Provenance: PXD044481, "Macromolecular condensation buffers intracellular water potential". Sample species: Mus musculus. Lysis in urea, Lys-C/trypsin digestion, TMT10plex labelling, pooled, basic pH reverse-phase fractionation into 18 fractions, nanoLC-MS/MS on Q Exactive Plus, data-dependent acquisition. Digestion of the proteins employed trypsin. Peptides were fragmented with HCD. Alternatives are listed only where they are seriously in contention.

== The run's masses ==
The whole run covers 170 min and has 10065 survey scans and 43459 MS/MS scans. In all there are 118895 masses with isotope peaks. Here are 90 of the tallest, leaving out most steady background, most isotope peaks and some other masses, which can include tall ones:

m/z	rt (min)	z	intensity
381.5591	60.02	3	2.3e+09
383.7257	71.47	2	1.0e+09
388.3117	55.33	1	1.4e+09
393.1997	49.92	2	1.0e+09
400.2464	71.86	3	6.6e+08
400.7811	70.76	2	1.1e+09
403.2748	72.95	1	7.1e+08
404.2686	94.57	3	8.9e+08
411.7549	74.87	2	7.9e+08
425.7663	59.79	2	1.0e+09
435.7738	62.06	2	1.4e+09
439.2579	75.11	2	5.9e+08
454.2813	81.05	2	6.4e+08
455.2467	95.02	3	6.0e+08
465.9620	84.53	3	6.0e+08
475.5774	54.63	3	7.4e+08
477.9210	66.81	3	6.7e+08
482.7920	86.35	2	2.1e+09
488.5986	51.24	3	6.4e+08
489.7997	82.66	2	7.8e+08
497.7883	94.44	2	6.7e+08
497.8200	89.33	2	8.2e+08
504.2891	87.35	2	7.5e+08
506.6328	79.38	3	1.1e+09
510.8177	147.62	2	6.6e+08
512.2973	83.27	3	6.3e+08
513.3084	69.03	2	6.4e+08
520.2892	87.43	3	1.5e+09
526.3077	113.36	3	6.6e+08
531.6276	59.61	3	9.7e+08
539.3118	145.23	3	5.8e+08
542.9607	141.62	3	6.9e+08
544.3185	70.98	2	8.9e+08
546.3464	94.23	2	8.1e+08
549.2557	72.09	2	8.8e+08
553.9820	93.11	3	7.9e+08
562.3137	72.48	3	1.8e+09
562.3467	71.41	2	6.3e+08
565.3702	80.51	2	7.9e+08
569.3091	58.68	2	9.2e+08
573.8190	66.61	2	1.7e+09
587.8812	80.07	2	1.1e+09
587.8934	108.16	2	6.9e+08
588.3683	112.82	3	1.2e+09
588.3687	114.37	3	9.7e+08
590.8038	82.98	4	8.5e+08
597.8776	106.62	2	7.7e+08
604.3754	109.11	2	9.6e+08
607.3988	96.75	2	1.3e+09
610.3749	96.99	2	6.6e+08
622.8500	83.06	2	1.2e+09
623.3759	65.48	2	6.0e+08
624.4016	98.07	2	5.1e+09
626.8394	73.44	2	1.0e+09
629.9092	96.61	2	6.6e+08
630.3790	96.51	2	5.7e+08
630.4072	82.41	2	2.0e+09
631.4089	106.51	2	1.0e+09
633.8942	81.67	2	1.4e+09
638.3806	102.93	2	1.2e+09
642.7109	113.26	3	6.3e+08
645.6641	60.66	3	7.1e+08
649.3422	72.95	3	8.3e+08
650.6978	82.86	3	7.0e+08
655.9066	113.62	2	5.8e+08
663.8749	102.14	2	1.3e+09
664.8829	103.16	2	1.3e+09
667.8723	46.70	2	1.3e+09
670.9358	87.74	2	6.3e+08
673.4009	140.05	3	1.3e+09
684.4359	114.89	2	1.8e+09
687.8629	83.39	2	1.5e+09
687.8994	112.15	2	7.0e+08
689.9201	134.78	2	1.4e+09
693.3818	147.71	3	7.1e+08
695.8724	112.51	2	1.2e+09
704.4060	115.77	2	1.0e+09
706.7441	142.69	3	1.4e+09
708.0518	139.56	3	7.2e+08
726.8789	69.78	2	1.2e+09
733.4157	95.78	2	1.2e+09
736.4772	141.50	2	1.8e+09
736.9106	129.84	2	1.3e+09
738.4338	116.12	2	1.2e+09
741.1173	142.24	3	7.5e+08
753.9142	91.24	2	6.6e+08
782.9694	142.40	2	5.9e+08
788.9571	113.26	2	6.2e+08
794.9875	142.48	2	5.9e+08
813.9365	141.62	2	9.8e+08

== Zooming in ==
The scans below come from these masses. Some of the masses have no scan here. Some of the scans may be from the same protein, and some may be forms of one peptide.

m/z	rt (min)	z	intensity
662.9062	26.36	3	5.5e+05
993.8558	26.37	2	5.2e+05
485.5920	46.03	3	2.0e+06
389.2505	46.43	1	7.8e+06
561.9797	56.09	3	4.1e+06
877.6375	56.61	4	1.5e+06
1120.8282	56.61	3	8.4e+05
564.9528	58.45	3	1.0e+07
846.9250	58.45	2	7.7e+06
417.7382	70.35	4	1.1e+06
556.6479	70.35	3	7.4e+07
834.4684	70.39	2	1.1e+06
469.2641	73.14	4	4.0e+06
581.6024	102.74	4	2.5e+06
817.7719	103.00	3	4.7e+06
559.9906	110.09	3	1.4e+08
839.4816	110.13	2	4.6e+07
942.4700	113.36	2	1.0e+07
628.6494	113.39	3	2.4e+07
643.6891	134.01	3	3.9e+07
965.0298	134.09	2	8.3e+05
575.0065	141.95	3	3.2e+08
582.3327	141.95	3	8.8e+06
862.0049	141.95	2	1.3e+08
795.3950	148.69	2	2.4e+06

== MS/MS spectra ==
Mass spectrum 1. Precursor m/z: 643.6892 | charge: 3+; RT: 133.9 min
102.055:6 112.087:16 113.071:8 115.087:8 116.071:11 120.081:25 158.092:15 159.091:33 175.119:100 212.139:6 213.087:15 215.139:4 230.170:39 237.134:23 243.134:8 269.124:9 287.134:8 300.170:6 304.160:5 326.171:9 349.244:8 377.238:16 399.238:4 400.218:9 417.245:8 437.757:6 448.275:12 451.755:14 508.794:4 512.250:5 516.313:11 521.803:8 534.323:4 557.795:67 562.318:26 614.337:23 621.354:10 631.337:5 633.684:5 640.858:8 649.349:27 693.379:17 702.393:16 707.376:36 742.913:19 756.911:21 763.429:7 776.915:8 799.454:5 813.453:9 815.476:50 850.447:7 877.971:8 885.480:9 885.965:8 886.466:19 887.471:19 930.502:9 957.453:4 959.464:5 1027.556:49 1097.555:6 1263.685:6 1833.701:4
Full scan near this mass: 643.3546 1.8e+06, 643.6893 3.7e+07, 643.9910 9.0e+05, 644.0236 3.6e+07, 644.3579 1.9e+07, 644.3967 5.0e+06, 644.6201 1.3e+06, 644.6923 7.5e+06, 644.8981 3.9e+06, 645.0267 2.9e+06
Identified fragments:
mz,ion
175.12,y1
304.16,y2
417.25,y3
516.31,y4
702.39,y5
815.48,y6
930.50,y7
1027.56,y8
640.86,y10²⁺
776.92,y13²⁺
377.24,b1
448.28,b2
562.32,b3
649.35,b4
451.76,b6²⁺
557.80,b8²⁺
614.34,b9²⁺
707.38,b10²⁺
756.91,b11²⁺
813.45,b12²⁺
877.97,b13²⁺
158.09,y1-NH3
287.13,y2-NH3
399.24,y3-H2O
400.22,y3-NH3
1263.69,y10-NH3
631.34,b4-H2O
885.48,b6-NH3
1097.56,b8-NH3
349.24,a1
534.32,a3
621.35,a4
213.09,internal PD
215.14,internal LE-CO
243.13,internal LE
300.17,internal LW
326.17,internal PDL
512.25,internal PDLW
102.06,immonium E
112.09,immonium R-NH3
120.08,immonium F
159.09,immonium W
230.17,tag ion
Interpretation: [TMT6plex]-FANSPRPDLWVLER (prob. 0.99)

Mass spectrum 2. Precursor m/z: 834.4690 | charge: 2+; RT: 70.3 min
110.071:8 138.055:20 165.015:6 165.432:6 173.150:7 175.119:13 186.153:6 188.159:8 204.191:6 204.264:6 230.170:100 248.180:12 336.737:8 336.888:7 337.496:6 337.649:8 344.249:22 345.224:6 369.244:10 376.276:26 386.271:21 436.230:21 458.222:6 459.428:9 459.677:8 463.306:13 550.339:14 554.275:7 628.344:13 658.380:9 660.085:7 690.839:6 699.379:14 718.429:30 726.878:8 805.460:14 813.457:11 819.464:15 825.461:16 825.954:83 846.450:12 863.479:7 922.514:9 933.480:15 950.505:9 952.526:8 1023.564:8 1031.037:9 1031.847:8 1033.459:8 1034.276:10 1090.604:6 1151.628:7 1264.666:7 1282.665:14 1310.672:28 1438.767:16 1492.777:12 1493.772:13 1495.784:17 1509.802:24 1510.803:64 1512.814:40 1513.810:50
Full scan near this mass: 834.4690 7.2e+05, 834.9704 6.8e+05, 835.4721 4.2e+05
Identified fragments:
mz,ion
376.28,y1
463.31,y2
550.34,y3
718.43,y5
805.46,y6
952.53,y7
1023.56,y8
1151.63,y9
1282.67,y10
386.27,b1
863.48,b5
950.51,b6
628.34,b3-NH3
699.38,b4-NH3
846.45,b5-NH3
933.48,b6-NH3
922.51,a6
825.46,precursor-H2O²⁺
825.95,precursor-NH3²⁺
230.17,tag ion
Interpretation: [TMT6plex]-RMQAFSPASSK[TMT6plex] (prob. 0.99)

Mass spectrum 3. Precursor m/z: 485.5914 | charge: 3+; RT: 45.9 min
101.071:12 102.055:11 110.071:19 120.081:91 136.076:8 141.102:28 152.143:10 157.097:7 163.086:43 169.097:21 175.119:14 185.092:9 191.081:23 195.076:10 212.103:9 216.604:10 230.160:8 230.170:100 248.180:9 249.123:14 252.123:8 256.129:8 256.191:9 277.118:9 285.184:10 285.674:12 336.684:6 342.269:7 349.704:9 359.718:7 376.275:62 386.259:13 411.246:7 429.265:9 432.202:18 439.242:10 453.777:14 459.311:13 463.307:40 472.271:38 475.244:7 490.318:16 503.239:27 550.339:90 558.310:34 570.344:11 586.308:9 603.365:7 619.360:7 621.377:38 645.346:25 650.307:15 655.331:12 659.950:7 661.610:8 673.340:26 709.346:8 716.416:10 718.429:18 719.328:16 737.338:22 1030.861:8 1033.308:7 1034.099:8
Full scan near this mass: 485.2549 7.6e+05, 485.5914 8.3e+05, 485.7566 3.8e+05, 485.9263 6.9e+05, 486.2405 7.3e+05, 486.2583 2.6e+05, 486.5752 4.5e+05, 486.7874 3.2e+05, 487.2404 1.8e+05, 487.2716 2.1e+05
Against scan 2, this peptide measures about 213.17 Da lighter. Recurring here: that scan's y1, y2, y3 and y5. Shifted by that mass: scan 2's b5 to 650.31, b6 to 737.34.
Identified fragments:
mz,ion
376.28,y1
463.31,y2
550.34,y3
621.38,y4
718.43,y5
359.72,y5²⁺
432.20,b3
216.60,b3²⁺
503.24,b4
252.12,b4²⁺
650.31,b5
737.34,b6
603.37,y4-H2O
439.24,b4-CH4SO
586.31,b5-CH4SO
673.34,b6-CH4SO
719.33,b6-H2O
475.24,a4
709.35,a6
256.13,internal SPA
101.07,immonium Q
120.08,immonium F
230.17,tag ion
Interpretation: RM[Oxidation]QAFSPASSK[TMT6plex] (prob. 0.99)

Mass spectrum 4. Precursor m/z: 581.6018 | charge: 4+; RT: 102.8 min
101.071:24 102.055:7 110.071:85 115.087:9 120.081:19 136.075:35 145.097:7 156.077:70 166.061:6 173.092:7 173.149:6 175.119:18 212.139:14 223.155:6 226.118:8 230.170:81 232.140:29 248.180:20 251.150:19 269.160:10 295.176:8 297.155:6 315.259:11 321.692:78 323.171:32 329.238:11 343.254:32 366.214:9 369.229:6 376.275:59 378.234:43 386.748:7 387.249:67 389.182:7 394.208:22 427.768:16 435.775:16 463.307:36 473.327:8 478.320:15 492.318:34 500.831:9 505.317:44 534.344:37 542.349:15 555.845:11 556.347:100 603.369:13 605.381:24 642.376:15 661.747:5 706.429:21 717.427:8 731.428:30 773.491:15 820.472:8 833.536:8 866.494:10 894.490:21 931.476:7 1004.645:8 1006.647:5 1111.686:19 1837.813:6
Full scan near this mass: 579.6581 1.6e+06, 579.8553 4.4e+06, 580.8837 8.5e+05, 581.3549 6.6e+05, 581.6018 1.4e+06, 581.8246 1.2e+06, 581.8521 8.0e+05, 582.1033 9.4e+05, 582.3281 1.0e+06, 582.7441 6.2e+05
Identified fragments:
mz,ion
376.28,y1
463.31,y2
534.34,y3
605.38,y4
706.43,y5
773.49,b3
387.25,b3²⁺
435.78,b4²⁺
492.32,b5²⁺
1111.69,b6
556.35,b6²⁺
717.43,b9²⁺
223.16,y2-H2O²⁺
297.16,internal PQA
323.17,internal QPP
394.21,internal PPQA
101.07,immonium Q
230.17,tag ion
Interpretation: [TMT6plex]-K[TMT6plex]ADPLQPPQALTAASK[TMT6plex] (prob. 0.99)

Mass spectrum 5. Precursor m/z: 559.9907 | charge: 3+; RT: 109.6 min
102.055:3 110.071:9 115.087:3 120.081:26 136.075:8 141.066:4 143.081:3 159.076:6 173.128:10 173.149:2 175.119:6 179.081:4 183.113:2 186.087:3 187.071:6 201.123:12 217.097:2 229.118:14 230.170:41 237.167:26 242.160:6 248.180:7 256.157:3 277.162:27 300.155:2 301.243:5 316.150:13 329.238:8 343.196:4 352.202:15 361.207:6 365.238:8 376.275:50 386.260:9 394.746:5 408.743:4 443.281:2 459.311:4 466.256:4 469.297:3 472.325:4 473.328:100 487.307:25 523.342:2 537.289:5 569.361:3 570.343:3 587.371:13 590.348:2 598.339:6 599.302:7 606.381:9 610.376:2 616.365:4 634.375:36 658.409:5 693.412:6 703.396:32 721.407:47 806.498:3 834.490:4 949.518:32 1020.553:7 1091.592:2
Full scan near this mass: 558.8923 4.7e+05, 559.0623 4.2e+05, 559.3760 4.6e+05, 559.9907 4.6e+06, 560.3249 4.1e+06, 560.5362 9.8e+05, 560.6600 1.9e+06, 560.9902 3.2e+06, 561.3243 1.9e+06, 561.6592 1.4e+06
Identified fragments:
mz,ion
376.28,y1
473.33,y2
237.17,y2²⁺
587.37,y3
658.41,y4
329.24,b1
386.26,b2
487.31,b3
634.38,b4
721.41,b5
834.49,b6
949.52,b7
1020.55,b8
1091.59,b9
569.36,y3-H2O
570.34,y3-NH3
469.30,b3-H2O
616.37,b4-H2O
703.40,b5-H2O
301.24,a1
459.31,a3
606.38,a4
693.41,a5
806.50,a6
115.09,internal AA-CO
141.07,internal GT-H2O
143.08,internal AA
159.08,internal GT
173.13,internal SL-CO
183.11,internal SL-H2O
186.09,internal AN
187.07,internal DA
201.12,internal SL
229.12,internal LD
300.16,internal LDA
316.15,internal SLD
120.08,immonium F
230.17,tag ion
Interpretation: [TMT6plex]-VGTFSLDAANPK[TMT6plex] (prob. 0.99)

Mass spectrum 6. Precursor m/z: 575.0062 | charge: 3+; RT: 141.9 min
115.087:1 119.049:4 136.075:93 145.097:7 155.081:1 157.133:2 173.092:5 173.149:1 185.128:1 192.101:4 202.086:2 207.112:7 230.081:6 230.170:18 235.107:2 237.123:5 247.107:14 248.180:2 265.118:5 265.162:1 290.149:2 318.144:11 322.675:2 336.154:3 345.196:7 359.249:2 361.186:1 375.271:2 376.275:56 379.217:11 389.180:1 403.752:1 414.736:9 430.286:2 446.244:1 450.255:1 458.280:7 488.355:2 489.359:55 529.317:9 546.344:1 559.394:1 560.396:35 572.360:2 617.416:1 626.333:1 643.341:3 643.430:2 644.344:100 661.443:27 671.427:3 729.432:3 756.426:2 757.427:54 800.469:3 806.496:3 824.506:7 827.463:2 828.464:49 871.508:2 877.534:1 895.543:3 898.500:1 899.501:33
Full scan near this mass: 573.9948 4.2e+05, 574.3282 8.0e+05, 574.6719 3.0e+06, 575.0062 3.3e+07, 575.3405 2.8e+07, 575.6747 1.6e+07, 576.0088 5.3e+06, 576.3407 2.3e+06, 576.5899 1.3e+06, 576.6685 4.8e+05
Identified fragments:
mz,ion
376.28,y1
489.36,y2
560.40,y3
661.44,y4
824.51,y5
895.54,y6
345.20,b1
458.28,b2
529.32,b3
644.34,b4
757.43,b5
828.46,b6
899.50,b7
359.25,y1-NH3
643.43,y4-H2O
806.50,y5-H2O
403.75,y5-H2O²⁺
877.53,y6-H2O
626.33,b4-H2O
430.29,a2
729.43,a5
800.47,a6
871.51,a7
145.10,internal TA-CO
155.08,internal TA-H2O
157.13,internal LA-CO
173.09,internal TA
185.13,internal LA
207.11,internal AY-CO
235.11,internal AY
237.12,internal YT-CO
247.11,internal YT-H2O
265.12,internal YT
318.14,internal AYT-H2O
336.15,internal AYT
136.08,immonium Y
230.17,tag ion
Interpretation: [TMT6plex]-DLADLAAYTALK[TMT6plex] (prob. 0.99)

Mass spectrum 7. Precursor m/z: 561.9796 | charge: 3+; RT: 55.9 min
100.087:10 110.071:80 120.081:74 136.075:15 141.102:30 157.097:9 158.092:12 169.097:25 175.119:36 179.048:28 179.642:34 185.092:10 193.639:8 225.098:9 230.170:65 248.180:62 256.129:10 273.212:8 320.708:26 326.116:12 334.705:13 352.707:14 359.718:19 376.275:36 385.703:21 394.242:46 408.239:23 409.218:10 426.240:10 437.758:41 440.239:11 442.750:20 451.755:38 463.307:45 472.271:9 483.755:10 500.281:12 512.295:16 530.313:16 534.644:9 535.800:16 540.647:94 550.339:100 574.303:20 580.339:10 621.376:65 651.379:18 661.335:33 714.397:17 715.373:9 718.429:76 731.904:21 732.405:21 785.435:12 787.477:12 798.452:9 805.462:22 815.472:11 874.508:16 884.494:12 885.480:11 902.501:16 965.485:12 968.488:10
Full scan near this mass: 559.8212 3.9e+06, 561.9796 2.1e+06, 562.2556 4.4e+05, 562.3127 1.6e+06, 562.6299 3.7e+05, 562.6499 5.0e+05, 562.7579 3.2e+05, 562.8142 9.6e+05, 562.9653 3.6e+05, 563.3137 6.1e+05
Relative to scan 3, the neutral mass is about 229.16 Da heavier. Recurring here: that scan's y1, y2, y3, y4, y5 and y5²⁺. Shifted by that mass: scan 3's b4 to 732.41.
Identified fragments:
mz,ion
376.28,y1
463.31,y2
550.34,y3
621.38,y4
718.43,y5
359.72,y5²⁺
805.46,y6
193.64,b1²⁺
732.41,b4
440.24,b5²⁺
483.76,b6²⁺
714.40,b4-H2O
715.37,b4-NH3
815.47,b5-CH4SO
902.50,b6-CH4SO
540.65,precursor-CH4SO³⁺
256.13,internal SPA
120.08,immonium F
230.17,tag ion
Interpretation: [TMT6plex]-RM[Oxidation]QAFSPASSK[TMT6plex] (prob. 0.99)

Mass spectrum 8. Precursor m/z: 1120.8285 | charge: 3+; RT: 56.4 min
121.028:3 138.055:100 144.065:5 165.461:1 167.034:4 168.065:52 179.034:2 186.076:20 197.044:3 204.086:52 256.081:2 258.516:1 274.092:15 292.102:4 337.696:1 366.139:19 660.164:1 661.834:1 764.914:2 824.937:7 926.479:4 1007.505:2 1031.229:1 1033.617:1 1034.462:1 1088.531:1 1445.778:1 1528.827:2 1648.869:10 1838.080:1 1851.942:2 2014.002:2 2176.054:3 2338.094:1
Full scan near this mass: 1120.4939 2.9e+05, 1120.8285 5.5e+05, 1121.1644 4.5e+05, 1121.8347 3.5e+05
Identified fragments: none made
Interpretation: unassigned

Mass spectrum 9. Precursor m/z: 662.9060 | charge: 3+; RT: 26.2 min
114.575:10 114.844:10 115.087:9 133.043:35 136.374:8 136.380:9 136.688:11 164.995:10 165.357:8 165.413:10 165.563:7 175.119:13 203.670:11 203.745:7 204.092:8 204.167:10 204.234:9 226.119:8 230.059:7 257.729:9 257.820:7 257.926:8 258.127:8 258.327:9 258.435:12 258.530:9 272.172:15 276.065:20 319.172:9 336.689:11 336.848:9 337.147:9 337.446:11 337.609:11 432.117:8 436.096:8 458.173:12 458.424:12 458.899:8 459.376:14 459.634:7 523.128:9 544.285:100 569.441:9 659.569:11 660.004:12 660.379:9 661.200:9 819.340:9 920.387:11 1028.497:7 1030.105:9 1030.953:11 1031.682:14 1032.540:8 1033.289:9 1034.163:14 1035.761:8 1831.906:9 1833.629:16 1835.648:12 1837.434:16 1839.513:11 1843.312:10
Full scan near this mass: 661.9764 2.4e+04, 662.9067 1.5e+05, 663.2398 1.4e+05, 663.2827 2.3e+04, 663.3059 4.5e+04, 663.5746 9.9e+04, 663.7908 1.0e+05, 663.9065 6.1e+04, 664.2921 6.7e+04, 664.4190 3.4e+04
Identified fragments:
mz,ion
175.12,y1
319.17,y3
544.29,y5
819.34,y7
920.39,y8
276.07,b2
436.10,b3
523.13,b4
133.04,a1
Interpretation: C[Carbamidomethyl]DC[Carbamidomethyl]SPC[Carbamidomethyl]GTETC[Carbamidomethyl]DPQSGR (prob. 0.99)

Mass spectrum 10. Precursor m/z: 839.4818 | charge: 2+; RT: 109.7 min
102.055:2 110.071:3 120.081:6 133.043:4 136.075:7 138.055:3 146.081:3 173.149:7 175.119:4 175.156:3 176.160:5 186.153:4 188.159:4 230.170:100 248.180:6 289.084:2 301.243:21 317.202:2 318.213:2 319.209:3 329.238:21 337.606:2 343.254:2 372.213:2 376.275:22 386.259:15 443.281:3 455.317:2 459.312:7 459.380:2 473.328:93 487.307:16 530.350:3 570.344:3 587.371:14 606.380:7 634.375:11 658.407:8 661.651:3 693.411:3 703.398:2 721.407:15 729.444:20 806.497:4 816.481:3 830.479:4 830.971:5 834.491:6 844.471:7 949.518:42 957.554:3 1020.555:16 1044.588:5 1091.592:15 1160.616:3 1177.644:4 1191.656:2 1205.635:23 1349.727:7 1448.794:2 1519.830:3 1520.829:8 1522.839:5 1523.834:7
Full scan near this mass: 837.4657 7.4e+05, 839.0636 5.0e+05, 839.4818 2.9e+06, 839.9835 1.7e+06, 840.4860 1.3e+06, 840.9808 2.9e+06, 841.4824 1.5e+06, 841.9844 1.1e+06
Same neutral mass as scan 5, at another charge and at about the same time. The peaks in common include scan 5's b6, b7, b8, b9, y1, y2, y3 and y4.
Identified fragments:
mz,ion
376.28,y1
473.33,y2
587.37,y3
658.41,y4
729.44,y5
844.47,y6
957.55,y7
1044.59,y8
1191.66,y9
1349.73,y11
329.24,b1
386.26,b2
487.31,b3
634.38,b4
721.41,b5
834.49,b6
949.52,b7
1020.56,b8
1091.59,b9
1205.64,b10
455.32,y2-H2O
570.34,y3-NH3
703.40,b5-H2O
816.48,b6-H2O
301.24,a1
459.31,a3
606.38,a4
693.41,a5
806.50,a6
1177.64,a10
830.48,precursor-H2O²⁺
830.97,precursor-NH3²⁺
120.08,immonium F
230.17,tag ion
Interpretation: [TMT6plex]-VGTFSLDAANPK[TMT6plex] (prob. 0.99)

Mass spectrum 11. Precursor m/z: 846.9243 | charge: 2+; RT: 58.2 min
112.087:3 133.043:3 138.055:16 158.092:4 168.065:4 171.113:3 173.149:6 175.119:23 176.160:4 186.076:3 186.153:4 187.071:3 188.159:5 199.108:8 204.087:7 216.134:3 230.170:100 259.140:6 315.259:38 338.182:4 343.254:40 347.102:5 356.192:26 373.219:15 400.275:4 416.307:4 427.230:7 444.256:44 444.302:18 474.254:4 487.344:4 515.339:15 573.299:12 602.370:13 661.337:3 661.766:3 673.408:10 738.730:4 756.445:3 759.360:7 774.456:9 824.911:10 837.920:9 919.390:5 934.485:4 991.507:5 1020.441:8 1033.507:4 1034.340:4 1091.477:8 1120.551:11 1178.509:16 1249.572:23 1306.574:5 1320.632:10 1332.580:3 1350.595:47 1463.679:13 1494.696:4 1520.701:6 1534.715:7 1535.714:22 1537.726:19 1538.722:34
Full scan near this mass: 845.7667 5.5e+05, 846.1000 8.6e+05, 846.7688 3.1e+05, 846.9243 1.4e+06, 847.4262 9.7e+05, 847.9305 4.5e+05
Identified fragments:
mz,ion
175.12,y1
373.22,y3
444.26,y4
573.30,y5
759.36,y7
919.39,y8
1020.44,y9
1091.48,y10
1178.51,y11
1350.60,y13
343.25,b1
444.30,b2
515.34,b3
602.37,b4
673.41,b5
774.46,b6
934.49,b7
991.51,b8
1120.55,b9
1320.63,b11
158.09,y1-NH3
259.14,y2-NH3
356.19,y3-NH3
427.23,y4-NH3
1332.58,y13-H2O
756.45,b6-H2O
315.26,a1
416.31,a2
487.34,a3
837.92,precursor-H2O²⁺
171.11,internal PT-CO
187.07,internal GE
199.11,internal PT
347.10,internal C[Carbamidomethyl]GE
112.09,immonium R-NH3
133.04,immonium C(cam)
230.17,tag ion
Interpretation: [TMT6plex]-ITASATC[Carbamidomethyl]GEEAPTR (prob. 0.99)

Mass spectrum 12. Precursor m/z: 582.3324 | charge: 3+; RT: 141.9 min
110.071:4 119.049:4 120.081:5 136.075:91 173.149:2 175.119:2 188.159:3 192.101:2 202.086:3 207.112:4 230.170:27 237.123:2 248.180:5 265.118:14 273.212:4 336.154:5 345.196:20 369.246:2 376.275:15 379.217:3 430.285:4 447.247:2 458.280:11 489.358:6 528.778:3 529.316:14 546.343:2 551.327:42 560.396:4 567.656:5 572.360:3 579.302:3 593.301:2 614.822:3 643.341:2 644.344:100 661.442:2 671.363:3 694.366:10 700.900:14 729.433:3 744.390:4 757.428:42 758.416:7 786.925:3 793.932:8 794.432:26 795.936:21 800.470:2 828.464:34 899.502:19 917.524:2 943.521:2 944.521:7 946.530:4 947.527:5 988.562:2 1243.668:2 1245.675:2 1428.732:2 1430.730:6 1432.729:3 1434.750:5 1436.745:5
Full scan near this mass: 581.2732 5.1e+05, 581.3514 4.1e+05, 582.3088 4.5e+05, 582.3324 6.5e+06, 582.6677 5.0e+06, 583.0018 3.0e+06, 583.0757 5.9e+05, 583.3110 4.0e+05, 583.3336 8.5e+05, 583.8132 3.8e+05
Identified fragments: none made
Interpretation: no reliable match

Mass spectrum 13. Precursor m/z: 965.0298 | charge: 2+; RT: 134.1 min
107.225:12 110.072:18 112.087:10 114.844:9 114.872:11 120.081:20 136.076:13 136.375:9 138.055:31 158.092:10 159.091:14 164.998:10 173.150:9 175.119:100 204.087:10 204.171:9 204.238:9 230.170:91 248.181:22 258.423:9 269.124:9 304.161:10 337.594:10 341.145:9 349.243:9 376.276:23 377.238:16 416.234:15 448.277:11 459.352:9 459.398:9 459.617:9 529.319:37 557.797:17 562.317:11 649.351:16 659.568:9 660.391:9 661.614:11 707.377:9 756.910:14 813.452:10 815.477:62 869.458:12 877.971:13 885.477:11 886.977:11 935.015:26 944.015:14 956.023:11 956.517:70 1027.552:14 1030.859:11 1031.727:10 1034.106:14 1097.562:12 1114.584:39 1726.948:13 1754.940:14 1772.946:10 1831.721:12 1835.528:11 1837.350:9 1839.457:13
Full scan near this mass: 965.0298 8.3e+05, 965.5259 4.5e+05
Same neutral mass as scan 1, in a different charge state and at about the same time. Shared peaks include scan 1's b10²⁺, b11²⁺, b12²⁺, b13²⁺, y1, y2, y6 and y8.
Identified fragments:
mz,ion
175.12,y1
304.16,y2
815.48,y6
1027.55,y8
377.24,b1
448.28,b2
562.32,b3
649.35,b4
1114.58,b8
557.80,b8²⁺
707.38,b10²⁺
756.91,b11²⁺
813.45,b12²⁺
1754.94,b13
877.97,b13²⁺
158.09,y1-NH3
885.48,b6-NH3
1097.56,b8-NH3
869.46,b13-NH3²⁺
349.24,a1
1726.95,a13
956.02,precursor-H2O²⁺
956.52,precursor-NH3²⁺
112.09,immonium R-NH3
120.08,immonium F
159.09,immonium W
230.17,tag ion
Interpretation: [TMT6plex]-FANSPRPDLWVLER (prob. 0.99)

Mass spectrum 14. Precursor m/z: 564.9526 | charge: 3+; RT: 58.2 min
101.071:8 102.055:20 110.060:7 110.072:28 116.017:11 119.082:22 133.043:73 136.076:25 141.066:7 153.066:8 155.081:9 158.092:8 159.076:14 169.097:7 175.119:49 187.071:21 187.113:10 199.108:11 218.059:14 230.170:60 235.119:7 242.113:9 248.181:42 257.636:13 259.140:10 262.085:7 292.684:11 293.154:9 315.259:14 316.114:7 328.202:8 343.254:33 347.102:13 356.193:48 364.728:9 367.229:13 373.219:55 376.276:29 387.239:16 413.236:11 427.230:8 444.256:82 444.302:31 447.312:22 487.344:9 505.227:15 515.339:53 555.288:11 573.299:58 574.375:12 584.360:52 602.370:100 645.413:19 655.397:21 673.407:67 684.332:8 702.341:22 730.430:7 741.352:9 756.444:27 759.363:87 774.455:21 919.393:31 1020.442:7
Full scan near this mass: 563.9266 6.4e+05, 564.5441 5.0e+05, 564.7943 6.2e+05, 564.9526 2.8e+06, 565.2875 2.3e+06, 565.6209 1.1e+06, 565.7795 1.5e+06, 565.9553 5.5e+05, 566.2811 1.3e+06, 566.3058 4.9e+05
The same neutral mass as scan 11, in a different charge state and at about the same time. Recurring here: that scan's b6, y1, y3, y4, y5, y7, y8 and y9.
Identified fragments:
mz,ion
175.12,y1
373.22,y3
187.11,y3²⁺
444.26,y4
573.30,y5
702.34,y6
759.36,y7
919.39,y8
1020.44,y9
343.25,b1
444.30,b2
515.34,b3
602.37,b4
673.41,b5
774.46,b6
158.09,y1-NH3
259.14,y2-NH3
356.19,y3-NH3
427.23,y4-NH3
555.29,y5-H2O
684.33,y6-H2O
741.35,y7-H2O
584.36,b4-H2O
655.40,b5-H2O
756.44,b6-H2O
315.26,a1
487.34,a3
574.38,a4
645.41,a5
141.07,internal AS-H2O
159.08,internal AS
169.10,internal AP
187.07,internal GE
199.11,internal PT
218.06,internal C[Carbamidomethyl]G
262.09,internal TC[Carbamidomethyl]
316.11,internal GEE
347.10,internal C[Carbamidomethyl]GE
102.06,immonium E
133.04,immonium C(cam)
230.17,tag ion
Interpretation: [TMT6plex]-ITASATC[Carbamidomethyl]GEEAPTR (prob. 0.99)

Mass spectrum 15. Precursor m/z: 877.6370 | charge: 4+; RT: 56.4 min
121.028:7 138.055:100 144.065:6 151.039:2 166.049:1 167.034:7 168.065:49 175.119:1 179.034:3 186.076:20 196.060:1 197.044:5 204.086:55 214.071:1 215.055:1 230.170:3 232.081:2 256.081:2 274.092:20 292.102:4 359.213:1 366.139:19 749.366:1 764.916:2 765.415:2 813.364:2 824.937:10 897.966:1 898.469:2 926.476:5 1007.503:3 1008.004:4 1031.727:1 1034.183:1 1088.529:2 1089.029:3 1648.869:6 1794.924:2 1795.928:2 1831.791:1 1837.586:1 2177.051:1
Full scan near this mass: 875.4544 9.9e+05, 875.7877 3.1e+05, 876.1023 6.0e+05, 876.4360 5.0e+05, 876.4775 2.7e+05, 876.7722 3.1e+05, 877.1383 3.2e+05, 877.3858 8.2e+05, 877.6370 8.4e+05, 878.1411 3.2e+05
Identified fragments:
mz,ion
175.12,y1
359.21,b1
138.06,oxonium HexNAc fragment
144.07,oxonium HexNAc fragment
168.07,oxonium HexNAc-2H2O
186.08,oxonium HexNAc-H2O
204.09,oxonium HexNAc
274.09,oxonium NeuAc-H2O
292.10,oxonium NeuAc
366.14,oxonium HexHexNAc
824.94,Y1²⁺
897.97,Y1+Fuc²⁺
926.48,Y2²⁺
1007.50,Y3²⁺
1088.53,Y4²⁺
1648.87,Y1
1794.92,Y1+Fuc
230.17,tag ion
898.47,Y1+Fuc²⁺+i
1008.00,Y3²⁺+i
1089.03,Y4²⁺+i
1795.93,Y1+Fuc+i
Interpretation: [TMT6plex]-EALNQAVN[Glycan:HexNAc4Hex5Fuc1NeuAc1]TTR isolated at M+2 (prob. 0.90)

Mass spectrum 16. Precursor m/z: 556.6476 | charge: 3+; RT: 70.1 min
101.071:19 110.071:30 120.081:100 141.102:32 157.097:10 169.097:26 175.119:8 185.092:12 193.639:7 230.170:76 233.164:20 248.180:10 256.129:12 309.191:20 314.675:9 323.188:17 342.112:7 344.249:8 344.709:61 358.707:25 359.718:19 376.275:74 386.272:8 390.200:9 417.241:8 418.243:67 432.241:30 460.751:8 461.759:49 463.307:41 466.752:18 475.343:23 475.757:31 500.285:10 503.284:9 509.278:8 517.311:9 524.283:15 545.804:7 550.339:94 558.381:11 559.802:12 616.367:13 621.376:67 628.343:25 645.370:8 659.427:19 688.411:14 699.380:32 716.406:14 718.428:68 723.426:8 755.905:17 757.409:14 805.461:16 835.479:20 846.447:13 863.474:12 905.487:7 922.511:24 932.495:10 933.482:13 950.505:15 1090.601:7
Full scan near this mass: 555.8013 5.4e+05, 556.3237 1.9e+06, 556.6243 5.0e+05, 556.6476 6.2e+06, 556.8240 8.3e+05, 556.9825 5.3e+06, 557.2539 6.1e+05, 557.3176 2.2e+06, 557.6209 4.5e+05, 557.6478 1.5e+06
Same neutral mass as scan 2, in a different charge state and at about the same time. The peaks in common include scan 2's b1, b5, b6, y1, y2, y3, y5 and y6.
Identified fragments:
mz,ion
376.28,y1
463.31,y2
550.34,y3
621.38,y4
718.43,y5
359.72,y5²⁺
805.46,y6
386.27,b1
193.64,b1²⁺
517.31,b2
645.37,b3
323.19,b3²⁺
716.41,b4
358.71,b4²⁺
863.47,b5
432.24,b5²⁺
950.51,b6
475.76,b6²⁺
524.28,b7²⁺
559.80,b8²⁺
503.28,y8-H2O²⁺
500.29,b2-NH3
628.34,b3-NH3
314.68,b3-NH3²⁺
699.38,b4-NH3
846.45,b5-NH3
932.50,b6-H2O
933.48,b6-NH3
466.75,b6-H2O²⁺
688.41,a4
835.48,a5
922.51,a6
141.10,internal PA-CO
157.10,internal SP-CO
169.10,internal PA
185.09,internal SP
256.13,internal SPA
101.07,immonium Q
120.08,immonium F
230.17,tag ion
Interpretation: [TMT6plex]-RMQAFSPASSK[TMT6plex] (prob. 0.99)

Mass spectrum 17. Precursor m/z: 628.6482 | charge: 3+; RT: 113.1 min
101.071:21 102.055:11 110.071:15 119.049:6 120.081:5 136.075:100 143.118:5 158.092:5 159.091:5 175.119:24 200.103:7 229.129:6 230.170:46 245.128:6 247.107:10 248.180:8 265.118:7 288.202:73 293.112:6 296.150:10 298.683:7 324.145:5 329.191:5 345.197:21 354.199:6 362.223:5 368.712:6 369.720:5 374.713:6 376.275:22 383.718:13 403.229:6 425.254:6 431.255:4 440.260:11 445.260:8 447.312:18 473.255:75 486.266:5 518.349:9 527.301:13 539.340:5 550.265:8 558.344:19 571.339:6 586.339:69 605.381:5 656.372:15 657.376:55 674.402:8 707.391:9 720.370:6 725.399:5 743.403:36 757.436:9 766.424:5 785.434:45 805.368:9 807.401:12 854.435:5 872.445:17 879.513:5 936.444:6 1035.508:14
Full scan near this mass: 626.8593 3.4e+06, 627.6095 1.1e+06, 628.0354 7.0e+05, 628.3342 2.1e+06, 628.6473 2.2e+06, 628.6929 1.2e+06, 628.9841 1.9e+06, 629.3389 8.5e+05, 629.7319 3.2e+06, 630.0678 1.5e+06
Identified fragments:
mz,ion
175.12,y1
288.20,y2
403.23,y3
550.27,y4
720.37,y6
807.40,y7
936.44,y8
345.20,b1
473.26,b2
586.34,b3
657.38,b4
785.43,b5
158.09,y1-NH3
486.27,y4-CH4SO
656.37,y6-CH4SO
743.40,y7-CH4SO
872.45,y8-CH4SO
1035.51,y9-CH4SO
445.26,a2
558.34,a3
757.44,a5
200.10,internal AQ
265.12,internal YE-CO
293.11,internal YE
101.07,immonium Q
102.06,immonium E
136.08,immonium Y
230.17,tag ion
Interpretation: [TMT6plex]-DQLAQYESGLM[Oxidation]DLR (prob. 0.99)

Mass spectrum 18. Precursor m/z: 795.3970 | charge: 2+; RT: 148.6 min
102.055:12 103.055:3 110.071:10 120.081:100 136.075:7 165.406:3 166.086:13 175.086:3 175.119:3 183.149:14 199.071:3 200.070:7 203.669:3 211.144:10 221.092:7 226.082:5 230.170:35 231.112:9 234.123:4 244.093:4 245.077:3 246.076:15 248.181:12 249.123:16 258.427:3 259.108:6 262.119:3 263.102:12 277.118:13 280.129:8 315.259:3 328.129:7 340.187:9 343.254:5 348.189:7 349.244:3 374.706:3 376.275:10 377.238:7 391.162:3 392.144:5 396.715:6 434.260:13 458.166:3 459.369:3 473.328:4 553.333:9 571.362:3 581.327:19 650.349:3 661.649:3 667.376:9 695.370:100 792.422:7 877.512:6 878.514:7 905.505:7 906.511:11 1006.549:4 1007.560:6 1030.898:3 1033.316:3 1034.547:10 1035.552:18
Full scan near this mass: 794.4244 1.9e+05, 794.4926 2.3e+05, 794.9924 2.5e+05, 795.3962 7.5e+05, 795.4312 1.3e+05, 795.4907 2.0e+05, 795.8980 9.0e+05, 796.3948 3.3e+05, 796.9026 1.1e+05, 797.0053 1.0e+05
Identified fragments:
mz,ion
166.09,y1
280.13,y2
377.24,b1
434.26,b2
581.33,b3
695.37,b4
792.42,b5
905.51,b6
1034.55,b7
262.12,y2-H2O
263.10,y2-NH3
391.16,y3-H2O
392.14,y3-NH3
349.24,a1
553.33,a3
667.38,a4
877.51,a6
1006.55,a7
183.15,internal PL-CO
211.14,internal PL
226.08,internal EN-H2O
244.09,internal EN
249.12,internal EF-CO
259.11,internal EF-H2O
277.12,internal EF
340.19,internal PLE
102.06,immonium E
120.08,immonium F
230.17,tag ion
Interpretation: [TMT6plex]-FGFNPLEFENF (prob. 0.99)

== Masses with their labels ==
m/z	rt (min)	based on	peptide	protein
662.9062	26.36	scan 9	C[Carbamidomethyl]DC[Carbamidomethyl]SPC[Carbamidomethyl]GTETC[Carbamidomethyl]DPQSGR	Lama5
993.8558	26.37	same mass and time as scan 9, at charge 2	C[Carbamidomethyl]DC[Carbamidomethyl]SPC[Carbamidomethyl]GTETC[Carbamidomethyl]DPQSGR	Lama5
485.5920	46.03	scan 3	RM[Oxidation]QAFSPASSK[TMT6plex]	Lama5
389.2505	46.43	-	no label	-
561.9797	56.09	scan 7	[TMT6plex]-RM[Oxidation]QAFSPASSK[TMT6plex]	Lama5
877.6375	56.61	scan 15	[TMT6plex]-EALNQAVN[Glycan:HexNAc4Hex5Fuc1NeuAc1]TTR isolated at M+2	Lama5
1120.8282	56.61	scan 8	no label	-
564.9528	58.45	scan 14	[TMT6plex]-ITASATC[Carbamidomethyl]GEEAPTR	Lama5
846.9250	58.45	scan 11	[TMT6plex]-ITASATC[Carbamidomethyl]GEEAPTR	Lama5
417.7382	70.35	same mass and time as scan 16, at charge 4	[TMT6plex]-RMQAFSPASSK[TMT6plex]	Lama5
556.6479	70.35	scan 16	[TMT6plex]-RMQAFSPASSK[TMT6plex]	Lama5
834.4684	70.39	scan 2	[TMT6plex]-RMQAFSPASSK[TMT6plex]	Lama5
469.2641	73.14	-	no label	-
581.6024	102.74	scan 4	[TMT6plex]-K[TMT6plex]ADPLQPPQALTAASK[TMT6plex]	Lama5
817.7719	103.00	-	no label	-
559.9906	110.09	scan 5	[TMT6plex]-VGTFSLDAANPK[TMT6plex]	Lama5
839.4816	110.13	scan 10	[TMT6plex]-VGTFSLDAANPK[TMT6plex]	Lama5
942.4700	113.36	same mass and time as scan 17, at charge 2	[TMT6plex]-DQLAQYESGLM[Oxidation]DLR	Lama5
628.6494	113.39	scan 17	[TMT6plex]-DQLAQYESGLM[Oxidation]DLR	Lama5
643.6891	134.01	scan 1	[TMT6plex]-FANSPRPDLWVLER	Lama5
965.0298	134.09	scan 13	[TMT6plex]-FANSPRPDLWVLER	Lama5
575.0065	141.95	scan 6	[TMT6plex]-DLADLAAYTALK[TMT6plex]	Lama5
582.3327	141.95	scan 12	no label	-
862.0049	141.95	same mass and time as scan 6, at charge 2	[TMT6plex]-DLADLAAYTALK[TMT6plex]	Lama5
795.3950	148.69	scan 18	[TMT6plex]-FGFNPLEFENF	Lama5

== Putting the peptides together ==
- Scans 1, 2, 3, 4, 5, 6, 7, 9, 10, 11, 13, 14, 15, 16, 17 and 18: 10 peptides of Laminin subunit alpha-5 (Lama5, Q61001). These scans cover residues 63-76, 166-179, 896-906, 1617-1628, 2025-2041, 2374-2398, 2473-2483, 2754-2765 and 3014-3029 of its 3718 residues.